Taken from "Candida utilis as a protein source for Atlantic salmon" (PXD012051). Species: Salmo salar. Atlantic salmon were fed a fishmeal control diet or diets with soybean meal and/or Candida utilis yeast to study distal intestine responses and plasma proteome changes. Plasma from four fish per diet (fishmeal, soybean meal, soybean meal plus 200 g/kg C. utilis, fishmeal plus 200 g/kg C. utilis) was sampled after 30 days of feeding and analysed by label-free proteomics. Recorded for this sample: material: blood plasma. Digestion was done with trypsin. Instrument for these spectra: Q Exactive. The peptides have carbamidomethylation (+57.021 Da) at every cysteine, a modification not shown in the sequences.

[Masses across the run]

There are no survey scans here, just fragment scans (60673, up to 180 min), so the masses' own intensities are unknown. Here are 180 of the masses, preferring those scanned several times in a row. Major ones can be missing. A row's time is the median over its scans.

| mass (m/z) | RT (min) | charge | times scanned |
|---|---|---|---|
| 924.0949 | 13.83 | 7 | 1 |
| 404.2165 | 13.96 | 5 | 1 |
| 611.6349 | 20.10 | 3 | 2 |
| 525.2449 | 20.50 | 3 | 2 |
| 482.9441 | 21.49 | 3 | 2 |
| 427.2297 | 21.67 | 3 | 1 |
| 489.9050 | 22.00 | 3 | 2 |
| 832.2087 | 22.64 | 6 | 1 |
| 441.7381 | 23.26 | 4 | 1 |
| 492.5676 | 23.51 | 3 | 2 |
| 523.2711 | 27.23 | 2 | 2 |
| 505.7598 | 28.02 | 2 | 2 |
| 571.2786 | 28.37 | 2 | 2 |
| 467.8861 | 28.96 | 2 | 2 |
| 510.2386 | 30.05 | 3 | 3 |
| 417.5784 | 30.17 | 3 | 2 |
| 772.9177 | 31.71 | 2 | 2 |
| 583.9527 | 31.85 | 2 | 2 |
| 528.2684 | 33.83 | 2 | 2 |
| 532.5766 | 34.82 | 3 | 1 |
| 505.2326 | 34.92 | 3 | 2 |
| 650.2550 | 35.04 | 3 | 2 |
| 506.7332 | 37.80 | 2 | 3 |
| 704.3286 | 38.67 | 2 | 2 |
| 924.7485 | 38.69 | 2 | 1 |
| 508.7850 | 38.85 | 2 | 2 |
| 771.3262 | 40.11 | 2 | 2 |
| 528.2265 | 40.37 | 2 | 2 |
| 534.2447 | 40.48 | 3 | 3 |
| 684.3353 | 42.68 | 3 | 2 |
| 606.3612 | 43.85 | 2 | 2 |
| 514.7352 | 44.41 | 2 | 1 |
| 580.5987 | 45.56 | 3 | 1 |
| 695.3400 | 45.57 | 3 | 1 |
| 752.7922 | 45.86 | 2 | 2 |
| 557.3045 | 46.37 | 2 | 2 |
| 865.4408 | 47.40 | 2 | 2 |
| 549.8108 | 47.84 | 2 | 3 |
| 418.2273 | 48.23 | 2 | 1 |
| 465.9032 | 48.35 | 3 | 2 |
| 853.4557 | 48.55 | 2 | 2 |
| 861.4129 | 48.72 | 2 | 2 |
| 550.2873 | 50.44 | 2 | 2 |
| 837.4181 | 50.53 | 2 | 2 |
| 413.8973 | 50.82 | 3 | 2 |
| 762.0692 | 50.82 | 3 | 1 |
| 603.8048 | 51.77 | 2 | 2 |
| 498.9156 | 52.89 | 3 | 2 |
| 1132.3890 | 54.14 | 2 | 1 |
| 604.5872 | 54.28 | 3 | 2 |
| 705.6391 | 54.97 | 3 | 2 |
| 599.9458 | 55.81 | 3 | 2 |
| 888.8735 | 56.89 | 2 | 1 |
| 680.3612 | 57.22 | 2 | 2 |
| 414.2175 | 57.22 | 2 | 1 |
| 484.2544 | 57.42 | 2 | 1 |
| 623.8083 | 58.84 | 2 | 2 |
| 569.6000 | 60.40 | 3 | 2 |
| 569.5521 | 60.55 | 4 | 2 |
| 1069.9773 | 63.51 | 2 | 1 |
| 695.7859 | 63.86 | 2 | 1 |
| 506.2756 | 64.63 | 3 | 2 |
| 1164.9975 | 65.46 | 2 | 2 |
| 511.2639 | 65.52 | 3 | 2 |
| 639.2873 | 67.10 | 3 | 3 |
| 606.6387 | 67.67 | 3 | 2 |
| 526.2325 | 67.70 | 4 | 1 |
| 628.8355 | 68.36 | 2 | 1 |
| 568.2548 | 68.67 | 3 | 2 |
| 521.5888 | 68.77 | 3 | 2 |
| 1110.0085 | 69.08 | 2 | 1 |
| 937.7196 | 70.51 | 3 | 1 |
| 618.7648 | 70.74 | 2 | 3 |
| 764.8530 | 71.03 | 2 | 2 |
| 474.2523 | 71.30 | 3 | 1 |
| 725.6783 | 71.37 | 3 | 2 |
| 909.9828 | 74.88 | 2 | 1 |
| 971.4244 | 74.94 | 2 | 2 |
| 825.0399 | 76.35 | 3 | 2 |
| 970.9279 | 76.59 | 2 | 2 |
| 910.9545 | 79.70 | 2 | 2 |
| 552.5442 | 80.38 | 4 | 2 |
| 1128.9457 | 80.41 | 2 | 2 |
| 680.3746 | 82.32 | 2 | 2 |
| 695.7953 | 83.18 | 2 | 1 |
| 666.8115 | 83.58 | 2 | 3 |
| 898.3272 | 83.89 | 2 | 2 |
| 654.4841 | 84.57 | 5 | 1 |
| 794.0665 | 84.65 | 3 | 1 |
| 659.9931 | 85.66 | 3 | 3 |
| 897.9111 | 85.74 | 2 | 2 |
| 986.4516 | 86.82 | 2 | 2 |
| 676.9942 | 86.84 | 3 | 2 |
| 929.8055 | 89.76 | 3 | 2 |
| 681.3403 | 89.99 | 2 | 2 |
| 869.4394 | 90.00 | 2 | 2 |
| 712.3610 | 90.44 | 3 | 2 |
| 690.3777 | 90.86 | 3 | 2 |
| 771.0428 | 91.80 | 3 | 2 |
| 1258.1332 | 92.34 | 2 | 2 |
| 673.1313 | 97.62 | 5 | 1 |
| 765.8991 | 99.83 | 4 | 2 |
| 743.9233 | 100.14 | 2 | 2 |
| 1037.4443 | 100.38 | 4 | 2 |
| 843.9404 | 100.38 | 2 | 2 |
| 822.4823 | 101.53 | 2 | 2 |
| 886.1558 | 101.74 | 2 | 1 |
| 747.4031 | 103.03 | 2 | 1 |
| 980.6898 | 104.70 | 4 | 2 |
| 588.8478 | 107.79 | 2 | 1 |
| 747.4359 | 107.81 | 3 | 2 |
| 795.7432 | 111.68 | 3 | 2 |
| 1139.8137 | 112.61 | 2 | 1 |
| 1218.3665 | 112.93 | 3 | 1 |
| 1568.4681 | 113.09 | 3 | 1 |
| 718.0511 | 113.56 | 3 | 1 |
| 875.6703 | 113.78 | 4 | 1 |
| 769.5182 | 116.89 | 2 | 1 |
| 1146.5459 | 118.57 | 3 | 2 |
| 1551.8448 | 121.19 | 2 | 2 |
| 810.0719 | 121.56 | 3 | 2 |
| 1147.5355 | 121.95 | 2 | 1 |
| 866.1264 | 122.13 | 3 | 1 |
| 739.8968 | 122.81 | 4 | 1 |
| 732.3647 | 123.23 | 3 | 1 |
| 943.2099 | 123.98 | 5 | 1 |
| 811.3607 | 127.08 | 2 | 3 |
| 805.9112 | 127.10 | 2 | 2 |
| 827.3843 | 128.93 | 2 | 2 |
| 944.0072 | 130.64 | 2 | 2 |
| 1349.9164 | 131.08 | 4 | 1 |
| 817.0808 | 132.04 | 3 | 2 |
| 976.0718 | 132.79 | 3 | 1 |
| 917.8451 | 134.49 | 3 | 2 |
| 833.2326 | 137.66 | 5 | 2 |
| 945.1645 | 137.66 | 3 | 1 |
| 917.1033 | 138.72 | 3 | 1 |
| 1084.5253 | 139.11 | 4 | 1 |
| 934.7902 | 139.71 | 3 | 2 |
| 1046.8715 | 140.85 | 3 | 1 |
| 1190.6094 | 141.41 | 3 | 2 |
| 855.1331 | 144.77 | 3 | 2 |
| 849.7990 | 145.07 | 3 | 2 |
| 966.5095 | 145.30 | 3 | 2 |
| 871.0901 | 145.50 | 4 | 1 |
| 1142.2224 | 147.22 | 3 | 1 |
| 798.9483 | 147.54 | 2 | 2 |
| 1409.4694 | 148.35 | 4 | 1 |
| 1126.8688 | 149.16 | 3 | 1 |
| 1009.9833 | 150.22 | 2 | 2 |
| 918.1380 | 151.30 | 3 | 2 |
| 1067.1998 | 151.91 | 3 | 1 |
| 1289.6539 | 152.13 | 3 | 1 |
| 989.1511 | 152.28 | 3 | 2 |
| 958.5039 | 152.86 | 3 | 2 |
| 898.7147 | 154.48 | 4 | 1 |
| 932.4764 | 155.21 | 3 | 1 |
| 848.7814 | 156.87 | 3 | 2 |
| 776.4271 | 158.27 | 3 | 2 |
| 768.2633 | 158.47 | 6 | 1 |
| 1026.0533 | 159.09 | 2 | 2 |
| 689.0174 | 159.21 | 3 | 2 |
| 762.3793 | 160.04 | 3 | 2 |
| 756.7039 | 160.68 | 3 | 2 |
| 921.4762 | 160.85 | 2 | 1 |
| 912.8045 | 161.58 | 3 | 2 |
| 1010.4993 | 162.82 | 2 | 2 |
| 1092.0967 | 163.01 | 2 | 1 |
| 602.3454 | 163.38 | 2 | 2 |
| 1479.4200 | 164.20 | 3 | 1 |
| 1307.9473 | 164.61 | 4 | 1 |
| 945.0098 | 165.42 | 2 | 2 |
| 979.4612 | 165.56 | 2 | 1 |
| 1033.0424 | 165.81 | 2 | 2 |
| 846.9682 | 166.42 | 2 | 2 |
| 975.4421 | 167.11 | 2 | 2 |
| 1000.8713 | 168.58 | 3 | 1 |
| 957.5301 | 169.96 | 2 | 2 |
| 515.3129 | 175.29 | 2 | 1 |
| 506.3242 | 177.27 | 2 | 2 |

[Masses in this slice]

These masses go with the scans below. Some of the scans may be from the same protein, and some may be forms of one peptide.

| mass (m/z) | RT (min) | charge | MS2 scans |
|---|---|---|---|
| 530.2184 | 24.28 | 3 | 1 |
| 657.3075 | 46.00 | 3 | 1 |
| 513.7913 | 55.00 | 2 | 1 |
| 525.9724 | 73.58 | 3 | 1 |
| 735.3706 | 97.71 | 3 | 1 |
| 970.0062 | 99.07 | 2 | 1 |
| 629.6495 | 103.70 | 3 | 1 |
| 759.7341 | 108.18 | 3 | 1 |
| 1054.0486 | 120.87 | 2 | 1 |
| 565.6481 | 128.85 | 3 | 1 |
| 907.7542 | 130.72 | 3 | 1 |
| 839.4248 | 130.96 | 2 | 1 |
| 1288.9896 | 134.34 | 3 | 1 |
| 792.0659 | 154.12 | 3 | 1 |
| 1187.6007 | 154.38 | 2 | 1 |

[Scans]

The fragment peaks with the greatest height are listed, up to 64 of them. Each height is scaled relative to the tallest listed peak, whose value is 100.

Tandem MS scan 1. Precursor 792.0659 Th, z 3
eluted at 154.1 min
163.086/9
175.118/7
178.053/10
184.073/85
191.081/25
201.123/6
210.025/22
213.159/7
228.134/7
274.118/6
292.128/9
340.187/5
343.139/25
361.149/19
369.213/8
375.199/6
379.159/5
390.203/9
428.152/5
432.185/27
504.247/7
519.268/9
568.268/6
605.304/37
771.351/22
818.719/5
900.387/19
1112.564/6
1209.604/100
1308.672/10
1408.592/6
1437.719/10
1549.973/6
Possible peptides:
1) (carb)-FTSALNFIEVPLVEHDLCAR (strong)
Source protein: Vitamin K-dependent protein C (proc, A0A1S3LUK3)
Peak identities:
163.086/9 "a1"
175.118/7 "y1"
178.053/10 "n/a"
184.073/85 "n/a"
191.081/25 "b1"
201.123/6 "n/a"
210.025/22 "n/a"
213.159/7 "int(LV)"
228.134/7 "int(LN)"
274.118/6 "b2-H2O"
292.128/9 "b2"
340.187/5 "n/a"
343.139/25 "n/a"
361.149/19 "b3-H2O"
369.213/8 "n/a"
375.199/6 "int(LNF)"
379.159/5 "b3"
390.203/9 "int(FIE)"
428.152/5 "n/a"
432.185/27 "b4-H2O"
504.247/7 "int(NFIE)"
519.268/9 "y4"
568.268/6 "n/a"
605.304/37 "y10++"
771.351/22 "y6"
818.719/5 "n/a"
900.387/19 "y7"
1112.564/6 "y9"
1209.604/100 "y10"
1308.672/10 "y11"
1408.592/6 "n/a"
1437.719/10 "y12"
1549.973/6 "n/a"

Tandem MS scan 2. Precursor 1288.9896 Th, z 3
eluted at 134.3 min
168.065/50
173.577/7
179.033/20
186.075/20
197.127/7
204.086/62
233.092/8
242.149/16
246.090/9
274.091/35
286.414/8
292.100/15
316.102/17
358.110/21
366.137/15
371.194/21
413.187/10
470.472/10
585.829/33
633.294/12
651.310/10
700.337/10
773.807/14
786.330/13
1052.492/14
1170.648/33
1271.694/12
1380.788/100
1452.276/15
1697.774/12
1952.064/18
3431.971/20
Possible peptides:
1) IQEMGGTVEFADVGTHQLPSGETVPLPPVILAEFER selected as M+1 (weak)
Source protein: Beta-Ala-His dipeptidase (CNDP1, B5X118), if the peptide is right
Peak identities:
168.065/50 "n/a"
173.577/7 "n/a"
179.033/20 "n/a"
186.075/20 "n/a"
197.127/7 "n/a"
204.086/62 "n/a"
233.092/8 "n/a"
242.149/16 "b2"
246.090/9 "int(MGG)"
274.091/35 "n/a"
286.414/8 "n/a"
292.100/15 "n/a"
316.102/17 "n/a"
358.110/21 "n/a"
366.137/15 "n/a"
371.194/21 "b3"
413.187/10 "n/a"
470.472/10 "n/a"
585.829/33 "y10++"
633.294/12 "y5-H2O"
651.310/10 "y5"
700.337/10 "n/a"
773.807/14 "n/a"
786.330/13 "n/a"
1052.492/14 "n/a"
1170.648/33 "y10"
1271.694/12 "n/a"
1380.788/100 "y12"
1452.276/15 "n/a"
1697.774/12 "n/a"
1952.064/18 "n/a"
3431.971/20 "n/a"

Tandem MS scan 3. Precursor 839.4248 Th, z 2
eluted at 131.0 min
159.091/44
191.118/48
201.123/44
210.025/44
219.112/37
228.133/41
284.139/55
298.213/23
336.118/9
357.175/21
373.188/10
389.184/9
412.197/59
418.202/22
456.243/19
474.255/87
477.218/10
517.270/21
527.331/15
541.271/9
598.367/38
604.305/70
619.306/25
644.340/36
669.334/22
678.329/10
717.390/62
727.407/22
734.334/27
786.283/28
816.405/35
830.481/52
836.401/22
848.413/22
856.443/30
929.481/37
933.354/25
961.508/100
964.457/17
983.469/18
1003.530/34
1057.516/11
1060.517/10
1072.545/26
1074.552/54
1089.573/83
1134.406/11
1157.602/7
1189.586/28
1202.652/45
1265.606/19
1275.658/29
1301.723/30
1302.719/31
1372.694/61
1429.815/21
Possible peptides:
1) GTFPWQMLLSVEGGR (very strong)
Source protein: trypsin (LOC106605721, A0ABM3EUG9)
Peak identities:
159.091/44 "imm(W)"
191.118/48 "n/a"
201.123/44 "n/a"
210.025/44 "n/a"
219.112/37 "n/a"
228.133/41 "n/a"
284.139/55 "n/a"
298.213/23 "n/a"
336.118/9 "n/a"
357.175/21 "n/a"
373.188/10 "int(QML)"
389.184/9 "n/a"
412.197/59 "int(PWQ)"
418.202/22 "y4"
456.243/19 "n/a"
474.255/87 "n/a"
477.218/10 "n/a"
517.270/21 "y5"
527.331/15 "n/a"
541.271/9 "n/a"
598.367/38 "n/a"
604.305/70 "y6"
619.306/25 "n/a"
644.340/36 "n/a"
669.334/22 "n/a"
678.329/10 "n/a"
717.390/62 "y7"
727.407/22 "n/a"
734.334/27 "n/a"
786.283/28 "n/a"
816.405/35 "n/a"
830.481/52 "y8"
836.401/22 "n/a"
848.413/22 "n/a"
856.443/30 "n/a"
929.481/37 "n/a"
933.354/25 "n/a"
961.508/100 "y9"
964.457/17 "n/a"
983.469/18 "n/a"
1003.530/34 "n/a"
1057.516/11 "b9-NH3"
1060.517/10 "n/a"
1072.545/26 "y10-NH3"
1074.552/54 "b9"
1089.573/83 "y10"
1134.406/11 "n/a"
1157.602/7 "n/a"
1189.586/28 "n/a"
1202.652/45 "n/a"
1265.606/19 "n/a"
1275.658/29 "y11"
1301.723/30 "n/a"
1302.719/31 "n/a"
1372.694/61 "y12"
1429.815/21 "n/a"

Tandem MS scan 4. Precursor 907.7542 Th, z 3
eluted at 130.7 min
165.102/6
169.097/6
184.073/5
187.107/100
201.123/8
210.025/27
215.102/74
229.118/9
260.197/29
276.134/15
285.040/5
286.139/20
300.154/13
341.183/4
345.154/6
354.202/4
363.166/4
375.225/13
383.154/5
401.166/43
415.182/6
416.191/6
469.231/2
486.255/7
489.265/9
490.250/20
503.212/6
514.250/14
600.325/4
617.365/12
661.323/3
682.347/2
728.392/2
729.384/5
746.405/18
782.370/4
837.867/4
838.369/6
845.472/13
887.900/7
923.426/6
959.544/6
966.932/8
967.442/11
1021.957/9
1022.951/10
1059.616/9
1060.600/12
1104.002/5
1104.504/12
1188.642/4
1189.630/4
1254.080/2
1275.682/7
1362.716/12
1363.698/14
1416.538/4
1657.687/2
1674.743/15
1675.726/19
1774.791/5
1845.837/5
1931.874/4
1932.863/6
Possible peptides:
1) EVGESHFEWESHHYHGNGSRPLK selected as M+2 (weak)
Source protein: Uncharacterized protein LOC106586378 isoform X1 (LOC106586378, A0A1S3PN68), if the peptide is right
Peak identities:
165.102/6 "n/a"
169.097/6 "n/a"
184.073/5 "n/a"
187.107/100 "n/a"
201.123/8 "a2"
210.025/27 "n/a"
215.102/74 "n/a"
229.118/9 "b2"
260.197/29 "y2"
276.134/15 "n/a"
285.040/5 "n/a"
286.139/20 "b3"
300.154/13 "n/a"
341.183/4 "n/a"
345.154/6 "n/a"
354.202/4 "n/a"
363.166/4 "n/a"
375.225/13 "n/a"
383.154/5 "n/a"
401.166/43 "n/a"
415.182/6 "b4"
416.191/6 "n/a"
469.231/2 "n/a"
486.255/7 "n/a"
489.265/9 "n/a"
490.250/20 "n/a"
503.212/6 "n/a"
514.250/14 "n/a"
600.325/4 "n/a"
617.365/12 "n/a"
661.323/3 "n/a"
682.347/2 "n/a"
728.392/2 "n/a"
729.384/5 "n/a"
746.405/18 "n/a"
782.370/4 "n/a"
837.867/4 "n/a"
838.369/6 "n/a"
845.472/13 "n/a"
887.900/7 "n/a"
923.426/6 "n/a"
959.544/6 "n/a"
966.932/8 "n/a"
967.442/11 "n/a"
1021.957/9 "n/a"
1022.951/10 "n/a"
1059.616/9 "n/a"
1060.600/12 "n/a"
1104.002/5 "n/a"
1104.504/12 "n/a"
1188.642/4 "n/a"
1189.630/4 "n/a"
1254.080/2 "n/a"
1275.682/7 "n/a"
1362.716/12 "n/a"
1363.698/14 "n/a"
1416.538/4 "n/a"
1657.687/2 "n/a"
1674.743/15 "n/a"
1675.726/19 "n/a"
1774.791/5 "n/a"
1845.837/5 "n/a"
1931.874/4 "n/a"
1932.863/6 "n/a"

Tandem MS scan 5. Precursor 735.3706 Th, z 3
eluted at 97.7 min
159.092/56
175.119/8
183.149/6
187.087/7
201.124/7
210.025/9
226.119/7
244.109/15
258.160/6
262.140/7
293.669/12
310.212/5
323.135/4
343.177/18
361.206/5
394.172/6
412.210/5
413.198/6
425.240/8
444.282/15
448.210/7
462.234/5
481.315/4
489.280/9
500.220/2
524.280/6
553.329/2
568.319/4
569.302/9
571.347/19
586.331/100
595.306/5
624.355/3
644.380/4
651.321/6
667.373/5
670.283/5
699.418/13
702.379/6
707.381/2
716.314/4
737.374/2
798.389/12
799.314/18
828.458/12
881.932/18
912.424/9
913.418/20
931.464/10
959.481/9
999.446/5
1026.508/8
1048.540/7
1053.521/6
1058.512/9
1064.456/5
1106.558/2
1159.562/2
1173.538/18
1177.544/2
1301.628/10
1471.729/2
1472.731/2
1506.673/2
Possible peptides:
1) VGWVSGFGLKDDDEIPSNLR (very strong)
Source protein: trypsin (LOC106605721, A0ABM3EUG9)
Peak identities:
159.092/56 "imm(W)"
175.119/8 "y1"
183.149/6 "n/a"
187.087/7 "n/a"
201.124/7 "n/a"
210.025/9 "n/a"
226.119/7 "n/a"
244.109/15 "int(GW)"
258.160/6 "n/a"
262.140/7 "n/a"
293.669/12 "y5++"
310.212/5 "n/a"
323.135/4 "n/a"
343.177/18 "b3"
361.206/5 "n/a"
394.172/6 "n/a"
412.210/5 "n/a"
413.198/6 "n/a"
425.240/8 "n/a"
444.282/15 "n/a"
448.210/7 "n/a"
462.234/5 "n/a"
481.315/4 "n/a"
489.280/9 "y4"
500.220/2 "n/a"
524.280/6 "n/a"
553.329/2 "n/a"
568.319/4 "y5-H2O"
569.302/9 "y5-NH3"
571.347/19 "n/a"
586.331/100 "y5"
595.306/5 "n/a"
624.355/3 "n/a"
644.380/4 "n/a"
651.321/6 "y11++"
667.373/5 "n/a"
670.283/5 "n/a"
699.418/13 "y6"
702.379/6 "n/a"
707.381/2 "n/a"
716.314/4 "n/a"
737.374/2 "n/a"
798.389/12 "n/a"
799.314/18 "n/a"
828.458/12 "y7"
881.932/18 "y16++"
912.424/9 "n/a"
913.418/20 "n/a"
931.464/10 "y17++"
959.481/9 "n/a"
999.446/5 "n/a"
1026.508/8 "n/a"
1048.540/7 "n/a"
1053.521/6 "n/a"
1058.512/9 "y9"
1064.456/5 "n/a"
1106.558/2 "n/a"
1159.562/2 "n/a"
1173.538/18 "y10"
1177.544/2 "n/a"
1301.628/10 "y11"
1471.729/2 "y13"
1472.731/2 "y13 isotope"
1506.673/2 "n/a"

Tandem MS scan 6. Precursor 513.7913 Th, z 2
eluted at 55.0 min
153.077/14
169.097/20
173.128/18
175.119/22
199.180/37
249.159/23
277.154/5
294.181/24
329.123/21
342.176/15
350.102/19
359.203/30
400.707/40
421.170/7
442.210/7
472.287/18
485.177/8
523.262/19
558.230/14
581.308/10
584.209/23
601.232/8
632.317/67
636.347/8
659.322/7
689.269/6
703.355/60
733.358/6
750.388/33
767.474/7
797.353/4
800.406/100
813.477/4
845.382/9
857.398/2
Possible peptides:
1) ILPACLPSR (very strong)
Source protein: Vitamin K-dependent protein C (proc, A0A1S3LUK3)
Peak identities:
153.077/14 "n/a"
169.097/20 "int(PA)"
173.128/18 "n/a"
175.119/22 "y1"
199.180/37 "a2"
249.159/23 "n/a"
277.154/5 "n/a"
294.181/24 "n/a"
329.123/21 "n/a"
342.176/15 "y3-NH3"
350.102/19 "n/a"
359.203/30 "y3"
400.707/40 "y7++"
421.170/7 "n/a"
442.210/7 "int(LPAC)"
472.287/18 "y4"
485.177/8 "n/a"
523.262/19 "n/a"
558.230/14 "n/a"
581.308/10 "n/a"
584.209/23 "n/a"
601.232/8 "n/a"
632.317/67 "y5"
636.347/8 "n/a"
659.322/7 "n/a"
689.269/6 "n/a"
703.355/60 "y6"
733.358/6 "n/a"
750.388/33 "n/a"
767.474/7 "n/a"
797.353/4 "n/a"
800.406/100 "y7"
813.477/4 "n/a"
845.382/9 "n/a"
857.398/2 "n/a"

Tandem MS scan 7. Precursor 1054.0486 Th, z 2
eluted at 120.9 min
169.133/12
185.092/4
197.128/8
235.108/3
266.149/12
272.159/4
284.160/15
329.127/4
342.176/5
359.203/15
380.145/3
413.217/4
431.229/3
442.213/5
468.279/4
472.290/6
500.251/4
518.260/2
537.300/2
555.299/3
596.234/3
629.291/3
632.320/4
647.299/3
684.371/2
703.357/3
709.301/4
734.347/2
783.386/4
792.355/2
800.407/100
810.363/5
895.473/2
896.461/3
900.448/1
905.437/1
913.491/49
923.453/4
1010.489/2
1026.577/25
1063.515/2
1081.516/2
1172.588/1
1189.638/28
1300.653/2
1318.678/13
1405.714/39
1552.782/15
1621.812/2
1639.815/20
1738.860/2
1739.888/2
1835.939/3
Compared with scan 6, this peptide measures about 1080.51 Da heavier. Recurring here: that scan's y3, y4, y5, y6 and y7.
Possible peptides:
1) LASPVSFSEYILPACLPSR (very strong)
Source protein: Vitamin K-dependent protein C (proc, A0A1S3LUK3)
Peak identities:
169.133/12 "int(PV-CO)"
185.092/4 "int(SP)"
197.128/8 "int(PV)"
235.108/3 "int(SF)"
266.149/12 "int(SPV-H2O)"
272.159/4 "b3"
284.160/15 "int(SPV)"
329.127/4 "int(PAC)"
342.176/5 "y3-NH3"
359.203/15 "y3"
380.145/3 "int(SEY)"
413.217/4 "n/a"
431.229/3 "int(PVSF)"
442.213/5 "int(LPAC)"
468.279/4 "b5"
472.290/6 "y4"
500.251/4 "n/a"
518.260/2 "int(PVSFS)"
537.300/2 "b6-H2O"
555.299/3 "n/a"
596.234/3 "n/a"
629.291/3 "n/a"
632.320/4 "y5"
647.299/3 "int(PVSFSE)"
684.371/2 "b7-H2O"
703.357/3 "y6"
709.301/4 "n/a"
734.347/2 "n/a"
783.386/4 "y7-NH3"
792.355/2 "n/a"
800.407/100 "y7"
810.363/5 "n/a"
895.473/2 "y8-H2O"
896.461/3 "y8-NH3"
900.448/1 "b9-H2O"
905.437/1 "n/a"
913.491/49 "y8"
923.453/4 "n/a"
1010.489/2 "n/a"
1026.577/25 "y9"
1063.515/2 "b10-H2O"
1081.516/2 "b10"
1172.588/1 "n/a"
1189.638/28 "y10"
1300.653/2 "n/a"
1318.678/13 "y11"
1405.714/39 "y12"
1552.782/15 "y13"
1621.812/2 "y14-H2O"
1639.815/20 "y14"
1738.860/2 "y15"
1739.888/2 "n/a"
1835.939/3 "y16"

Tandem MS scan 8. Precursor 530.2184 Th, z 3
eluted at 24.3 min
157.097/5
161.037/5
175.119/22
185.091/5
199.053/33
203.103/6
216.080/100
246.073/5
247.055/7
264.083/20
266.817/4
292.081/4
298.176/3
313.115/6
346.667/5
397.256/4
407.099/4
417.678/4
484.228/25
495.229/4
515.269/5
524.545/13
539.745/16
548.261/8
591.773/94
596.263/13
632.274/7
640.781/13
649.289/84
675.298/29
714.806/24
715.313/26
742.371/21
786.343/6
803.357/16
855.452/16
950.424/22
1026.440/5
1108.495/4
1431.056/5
Possible peptides:
1) CMDSQFQCSNRR (very strong)
Source protein: Complement factor H (LOC106599177, A0A1S3R0V0)
Peak identities:
157.097/5 "n/a"
161.037/5 "n/a"
175.119/22 "y1"
185.091/5 "n/a"
199.053/33 "n/a"
203.103/6 "n/a"
216.080/100 "n/a"
246.073/5 "n/a"
247.055/7 "n/a"
264.083/20 "a2"
266.817/4 "n/a"
292.081/4 "b2"
298.176/3 "n/a"
313.115/6 "n/a"
346.667/5 "y5++"
397.256/4 "n/a"
407.099/4 "b3"
417.678/4 "n/a"
484.228/25 "y7++"
495.229/4 "n/a"
515.269/5 "y4-NH3"
524.545/13 "prec-NH3+++"
539.745/16 "y8-NH3++"
548.261/8 "y8++"
591.773/94 "y9++"
596.263/13 "n/a"
632.274/7 "n/a"
640.781/13 "y10-NH3++"
649.289/84 "y10++"
675.298/29 "y5-NH3"
714.806/24 "y11++"
715.313/26 "y11++ isotope"
742.371/21 "n/a"
786.343/6 "n/a"
803.357/16 "y6-NH3"
855.452/16 "n/a"
950.424/22 "y7-NH3"
1026.440/5 "n/a"
1108.495/4 "n/a"
1431.056/5 "n/a"

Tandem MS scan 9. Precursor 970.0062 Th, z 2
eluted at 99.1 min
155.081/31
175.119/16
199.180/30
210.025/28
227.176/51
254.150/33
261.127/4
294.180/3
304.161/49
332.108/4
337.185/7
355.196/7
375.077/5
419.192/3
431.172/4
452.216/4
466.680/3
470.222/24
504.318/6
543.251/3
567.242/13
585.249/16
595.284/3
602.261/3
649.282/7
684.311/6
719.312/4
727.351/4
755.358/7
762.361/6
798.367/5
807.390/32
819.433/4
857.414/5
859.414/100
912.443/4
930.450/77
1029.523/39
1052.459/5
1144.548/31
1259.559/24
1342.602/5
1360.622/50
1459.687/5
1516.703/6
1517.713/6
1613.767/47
Possible peptides:
1) ILVPGVTDDVAPLTEDER (very strong)
Source protein: Beta-Ala-His dipeptidase (CNDP1, B5X118)
Peak identities:
155.081/31 "int(PG)"
175.119/16 "y1"
199.180/30 "a2"
210.025/28 "n/a"
227.176/51 "b2"
254.150/33 "int(VPG)"
261.127/4 "n/a"
294.180/3 "n/a"
304.161/49 "y2"
332.108/4 "int(TDD)"
337.185/7 "n/a"
355.196/7 "int(PGVT)"
375.077/5 "n/a"
419.192/3 "y3"
431.172/4 "n/a"
452.216/4 "n/a"
466.680/3 "n/a"
470.222/24 "int(PGVTD)"
504.318/6 "n/a"
543.251/3 "n/a"
567.242/13 "n/a"
585.249/16 "int(PGVTDD)"
595.284/3 "n/a"
602.261/3 "n/a"
649.282/7 "y5"
684.311/6 "n/a"
719.312/4 "n/a"
727.351/4 "n/a"
755.358/7 "n/a"
762.361/6 "y6"
798.367/5 "n/a"
807.390/32 "y15++"
819.433/4 "n/a"
857.414/5 "n/a"
859.414/100 "y7"
912.443/4 "y8-H2O"
930.450/77 "y8"
1029.523/39 "y9"
1052.459/5 "n/a"
1144.548/31 "y10"
1259.559/24 "n/a"
1342.602/5 "y12-H2O"
1360.622/50 "y12"
1459.687/5 "y13"
1516.703/6 "y14"
1517.713/6 "y14 isotope"
1613.767/47 "y15"

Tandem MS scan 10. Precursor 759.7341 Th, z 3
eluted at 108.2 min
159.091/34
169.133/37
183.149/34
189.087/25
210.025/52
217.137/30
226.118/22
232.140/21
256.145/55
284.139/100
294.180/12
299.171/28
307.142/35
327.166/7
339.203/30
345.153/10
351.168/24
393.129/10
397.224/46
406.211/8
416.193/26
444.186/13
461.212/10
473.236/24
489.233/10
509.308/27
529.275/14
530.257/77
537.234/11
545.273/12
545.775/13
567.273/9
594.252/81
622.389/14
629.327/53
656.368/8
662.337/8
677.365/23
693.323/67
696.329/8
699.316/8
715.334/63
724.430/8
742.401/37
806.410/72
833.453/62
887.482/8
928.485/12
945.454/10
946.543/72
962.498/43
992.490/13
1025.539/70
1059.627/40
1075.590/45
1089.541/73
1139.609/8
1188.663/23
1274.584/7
Possible peptides:
1) TSYSKPIQGLLPWLVGGEM(ox)GK (very strong)
Source protein: Vitamin K-dependent protein C (proc, A0A1S3LUK3)
Peak identities:
159.091/34 "imm(W)"
169.133/37 "n/a"
183.149/34 "n/a"
189.087/25 "b2"
210.025/52 "n/a"
217.137/30 "n/a"
226.118/22 "n/a"
232.140/21 "n/a"
256.145/55 "n/a"
284.139/100 "b5++"
294.180/12 "n/a"
299.171/28 "int(IQG)"
307.142/35 "n/a"
327.166/7 "n/a"
339.203/30 "int(PIQ)"
345.153/10 "n/a"
351.168/24 "y3"
393.129/10 "n/a"
397.224/46 "int(LPW)"
406.211/8 "n/a"
416.193/26 "n/a"
444.186/13 "n/a"
461.212/10 "n/a"
473.236/24 "b9-NH3++"
489.233/10 "n/a"
509.308/27 "int(PIQGL)"
529.275/14 "n/a"
530.257/77 "y6-CH4SO"
537.234/11 "y5"
545.273/12 "y10++"
545.775/13 "y10++ isotope"
567.273/9 "b5"
594.252/81 "y6"
622.389/14 "int(PIQGLL)"
629.327/53 "y7-CH4SO"
656.368/8 "n/a"
662.337/8 "n/a"
677.365/23 "n/a"
693.323/67 "y7"
696.329/8 "n/a"
699.316/8 "n/a"
715.334/63 "n/a"
724.430/8 "n/a"
742.401/37 "n/a"
806.410/72 "y8"
833.453/62 "n/a"
887.482/8 "n/a"
928.485/12 "y9-CH4SO"
945.454/10 "b9-NH3"
946.543/72 "n/a"
962.498/43 "b9"
992.490/13 "y9"
1025.539/70 "y10-CH4SO"
1059.627/40 "n/a"
1075.590/45 "b10"
1089.541/73 "y10"
1139.609/8 "n/a"
1188.663/23 "b11"
1274.584/7 "n/a"

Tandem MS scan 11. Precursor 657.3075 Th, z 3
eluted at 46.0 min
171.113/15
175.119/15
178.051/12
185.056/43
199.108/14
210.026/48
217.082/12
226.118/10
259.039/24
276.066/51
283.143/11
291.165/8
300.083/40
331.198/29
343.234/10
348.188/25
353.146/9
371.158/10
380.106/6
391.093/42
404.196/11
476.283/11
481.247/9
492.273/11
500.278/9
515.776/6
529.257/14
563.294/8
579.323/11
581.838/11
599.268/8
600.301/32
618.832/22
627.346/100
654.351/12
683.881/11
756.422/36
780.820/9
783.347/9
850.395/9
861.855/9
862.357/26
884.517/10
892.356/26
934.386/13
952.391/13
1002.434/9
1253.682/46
Possible peptides: no confident match

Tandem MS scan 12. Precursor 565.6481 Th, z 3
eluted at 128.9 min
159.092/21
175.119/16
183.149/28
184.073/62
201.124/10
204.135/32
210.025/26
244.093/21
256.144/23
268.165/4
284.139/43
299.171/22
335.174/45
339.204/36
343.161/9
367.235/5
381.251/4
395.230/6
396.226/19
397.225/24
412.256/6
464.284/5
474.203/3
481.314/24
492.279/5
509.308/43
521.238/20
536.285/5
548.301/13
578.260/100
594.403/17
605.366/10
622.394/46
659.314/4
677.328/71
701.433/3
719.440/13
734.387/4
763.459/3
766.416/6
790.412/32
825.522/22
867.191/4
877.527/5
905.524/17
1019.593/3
Possible peptides:
1) PIQGLLPWLVGGEMGK (very strong)
Source protein: Vitamin K-dependent protein C (proc, A0A1S3LUK3)
Peak identities:
159.092/21 "imm(W)"
175.119/16 "n/a"
183.149/28 "a2"
184.073/62 "n/a"
201.124/10 "n/a"
204.135/32 "y2"
210.025/26 "n/a"
244.093/21 "int(GGE)"
256.144/23 "int(PW-CO)"
268.165/4 "n/a"
284.139/43 "int(PW)"
299.171/22 "int(IQG)"
335.174/45 "y3"
339.204/36 "b3"
343.161/9 "int(VGGE)"
367.235/5 "n/a"
381.251/4 "int(GLLP)"
395.230/6 "n/a"
396.226/19 "b4"
397.225/24 "int(LPW)"
412.256/6 "int(IQGL)"
464.284/5 "n/a"
474.203/3 "n/a"
481.314/24 "a5"
492.279/5 "b5-NH3"
509.308/43 "b5"
521.238/20 "y5"
536.285/5 "n/a"
548.301/13 "n/a"
578.260/100 "y6"
594.403/17 "n/a"
605.366/10 "b6-NH3"
622.394/46 "b6"
659.314/4 "y7-H2O"
677.328/71 "y7"
701.433/3 "b7-H2O"
719.440/13 "b7"
734.387/4 "y14-NH3++"
763.459/3 "n/a"
766.416/6 "n/a"
790.412/32 "y8"
825.522/22 "n/a"
867.191/4 "n/a"
877.527/5 "a8"
905.524/17 "b8"
1019.593/3 "n/a"

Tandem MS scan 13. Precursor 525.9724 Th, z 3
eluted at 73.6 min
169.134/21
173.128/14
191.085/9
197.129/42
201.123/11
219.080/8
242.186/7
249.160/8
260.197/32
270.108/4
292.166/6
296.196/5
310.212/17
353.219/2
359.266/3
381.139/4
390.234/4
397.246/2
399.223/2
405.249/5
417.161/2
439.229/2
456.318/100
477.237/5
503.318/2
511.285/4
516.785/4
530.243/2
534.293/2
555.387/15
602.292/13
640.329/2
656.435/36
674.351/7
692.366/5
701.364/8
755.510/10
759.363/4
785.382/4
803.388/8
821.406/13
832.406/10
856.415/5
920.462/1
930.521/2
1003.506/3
Possible peptides:
1) YKLEGTEVTVPVIK (very strong)
Source protein: Vitamin K-dependent protein C (proc, A0A1S3LUK3)
Peak identities:
169.134/21 "int(VP-CO)"
173.128/14 "int(VT-CO)"
191.085/9 "n/a"
197.129/42 "int(VP)"
201.123/11 "int(VT)"
219.080/8 "n/a"
242.186/7 "y2-H2O"
249.160/8 "n/a"
260.197/32 "y2"
270.108/4 "n/a"
292.166/6 "b2"
296.196/5 "int(VPV)"
310.212/17 "int(PVI)"
353.219/2 "n/a"
359.266/3 "y3"
381.139/4 "n/a"
390.234/4 "n/a"
397.246/2 "int(VTVP)"
399.223/2 "n/a"
405.249/5 "b3"
417.161/2 "int(EGTE)"
439.229/2 "n/a"
456.318/100 "y4"
477.237/5 "n/a"
503.318/2 "n/a"
511.285/4 "n/a"
516.785/4 "n/a"
530.243/2 "n/a"
534.293/2 "b4"
555.387/15 "y5"
602.292/13 "n/a"
640.329/2 "n/a"
656.435/36 "y6"
674.351/7 "b6-H2O"
692.366/5 "b6"
701.364/8 "n/a"
755.510/10 "y7"
759.363/4 "n/a"
785.382/4 "n/a"
803.388/8 "b7-H2O"
821.406/13 "b7"
832.406/10 "n/a"
856.415/5 "n/a"
920.462/1 "n/a"
930.521/2 "n/a"
1003.506/3 "b9-H2O"

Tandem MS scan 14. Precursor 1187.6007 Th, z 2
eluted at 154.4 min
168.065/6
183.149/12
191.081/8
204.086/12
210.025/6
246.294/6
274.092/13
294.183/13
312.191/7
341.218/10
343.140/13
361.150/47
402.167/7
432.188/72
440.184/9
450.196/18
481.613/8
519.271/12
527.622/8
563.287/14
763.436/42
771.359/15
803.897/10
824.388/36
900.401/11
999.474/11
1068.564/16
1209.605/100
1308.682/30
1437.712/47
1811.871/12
The same neutral mass as scan 1, at another charge and at about the same time. The peaks in common include scan 1's b1, y4, y6, y7, y10, y11 and y12.
Possible peptides:
1) (carb)-FTSALNFIEVPLVEHDLCAR (strong)
Source protein: Vitamin K-dependent protein C (proc, A0A1S3LUK3)
Peak identities:
168.065/6 "n/a"
183.149/12 "n/a"
191.081/8 "b1"
204.086/12 "n/a"
210.025/6 "n/a"
246.294/6 "n/a"
274.092/13 "n/a"
294.183/13 "n/a"
312.191/7 "n/a"
341.218/10 "n/a"
343.140/13 "n/a"
361.150/47 "b3-H2O"
402.167/7 "n/a"
432.188/72 "b4-H2O"
440.184/9 "n/a"
450.196/18 "b4"
481.613/8 "n/a"
519.271/12 "y4"
527.622/8 "n/a"
563.287/14 "b5"
763.436/42 "n/a"
771.359/15 "y6"
803.897/10 "n/a"
824.388/36 "b7"
900.401/11 "y7"
999.474/11 "y8"
1068.564/16 "n/a"
1209.605/100 "y10"
1308.682/30 "y11"
1437.712/47 "y12"
1811.871/12 "n/a"

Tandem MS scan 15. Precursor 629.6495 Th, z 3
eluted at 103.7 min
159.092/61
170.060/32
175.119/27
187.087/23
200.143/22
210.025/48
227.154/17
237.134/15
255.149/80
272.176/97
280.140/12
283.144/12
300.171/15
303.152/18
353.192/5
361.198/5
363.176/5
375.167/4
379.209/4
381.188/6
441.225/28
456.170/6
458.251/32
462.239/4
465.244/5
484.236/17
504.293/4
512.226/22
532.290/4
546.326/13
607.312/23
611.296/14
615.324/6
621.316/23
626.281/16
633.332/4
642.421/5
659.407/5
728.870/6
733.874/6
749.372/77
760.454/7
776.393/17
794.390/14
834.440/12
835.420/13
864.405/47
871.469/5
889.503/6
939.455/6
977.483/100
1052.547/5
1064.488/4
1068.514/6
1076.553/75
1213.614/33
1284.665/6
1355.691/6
Possible peptides:
1) WIMTAAHVLDQYPWR (very strong)
Source protein: trypsin (LOC106605721, A0ABM3EUG9)
Peak identities:
159.092/61 "imm(W)"
170.060/32 "n/a"
175.119/27 "y1"
187.087/23 "n/a"
200.143/22 "n/a"
210.025/48 "n/a"
227.154/17 "n/a"
237.134/15 "int(HV)"
255.149/80 "n/a"
272.176/97 "a2"
280.140/12 "int(AAH)"
283.144/12 "n/a"
300.171/15 "b2"
303.152/18 "n/a"
353.192/5 "n/a"
361.198/5 "y2"
363.176/5 "n/a"
375.167/4 "int(MTAA)"
379.209/4 "int(AAHV)"
381.188/6 "int(TAAH)"
441.225/28 "y3-NH3"
456.170/6 "n/a"
458.251/32 "y3"
462.239/4 "n/a"
465.244/5 "int(HVLD)"
484.236/17 "n/a"
504.293/4 "n/a"
512.226/22 "n/a"
532.290/4 "n/a"
546.326/13 "n/a"
607.312/23 "y9++"
611.296/14 "n/a"
615.324/6 "n/a"
621.316/23 "y4"
626.281/16 "n/a"
633.332/4 "n/a"
642.421/5 "n/a"
659.407/5 "n/a"
728.870/6 "y12++"
733.874/6 "n/a"
749.372/77 "y5"
760.454/7 "n/a"
776.393/17 "n/a"
794.390/14 "y13++"
834.440/12 "n/a"
835.420/13 "n/a"
864.405/47 "y6"
871.469/5 "n/a"
889.503/6 "n/a"
939.455/6 "n/a"
977.483/100 "y7"
1052.547/5 "n/a"
1064.488/4 "n/a"
1068.514/6 "n/a"
1076.553/75 "y8"
1213.614/33 "y9"
1284.665/6 "n/a"
1355.691/6 "y11"

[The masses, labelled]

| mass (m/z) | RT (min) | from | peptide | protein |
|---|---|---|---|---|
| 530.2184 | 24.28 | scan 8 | CMDSQFQCSNRR | Complement factor H (A0A1S3R0V0) |
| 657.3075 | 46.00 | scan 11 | not assigned | - |
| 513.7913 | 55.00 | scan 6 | ILPACLPSR | proc |
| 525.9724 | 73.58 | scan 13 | YKLEGTEVTVPVIK | proc |
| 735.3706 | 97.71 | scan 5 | VGWVSGFGLKDDDEIPSNLR | trypsin (A0ABM3EUG9) |
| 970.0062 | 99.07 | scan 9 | ILVPGVTDDVAPLTEDER | CNDP1 |
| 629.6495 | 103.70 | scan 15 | WIMTAAHVLDQYPWR | trypsin (A0ABM3EUG9) |
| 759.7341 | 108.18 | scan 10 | TSYSKPIQGLLPWLVGGEM(ox)GK | proc |
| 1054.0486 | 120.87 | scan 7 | LASPVSFSEYILPACLPSR | proc |
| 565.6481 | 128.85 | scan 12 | PIQGLLPWLVGGEMGK | proc |
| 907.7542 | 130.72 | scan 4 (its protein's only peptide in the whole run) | EVGESHFEWESHHYHGNGSRPLK selected as M+2 (only a guess) | Uncharacterized protein LOC106586378 isoform X1 (A0A1S3PN68), if the peptide is right (rests on one peptide) |
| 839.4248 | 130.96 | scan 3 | GTFPWQMLLSVEGGR | trypsin (A0ABM3EUG9) |
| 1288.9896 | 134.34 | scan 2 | IQEMGGTVEFADVGTHQLPSGETVPLPPVILAEFER selected as M+1 (uncertain) | CNDP1, if the peptide is right |
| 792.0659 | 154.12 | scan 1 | (carb)-FTSALNFIEVPLVEHDLCAR | proc |
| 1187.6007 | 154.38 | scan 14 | (carb)-FTSALNFIEVPLVEHDLCAR | proc |

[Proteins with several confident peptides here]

- Scans 1, 6, 7, 10, 12, 13 and 14: 6 peptides of Vitamin K-dependent protein C (proc, A0A1S3LUK3). These scans cover residues 181-201, 253-266, 287-305 and 334-353 of its 429 residues.
- Scans 3, 5 and 15: 3 peptides of trypsin (LOC106605721, A0ABM3EUG9). These scans cover residues 142-156, 376-390 and 495-514 of its 614 residues.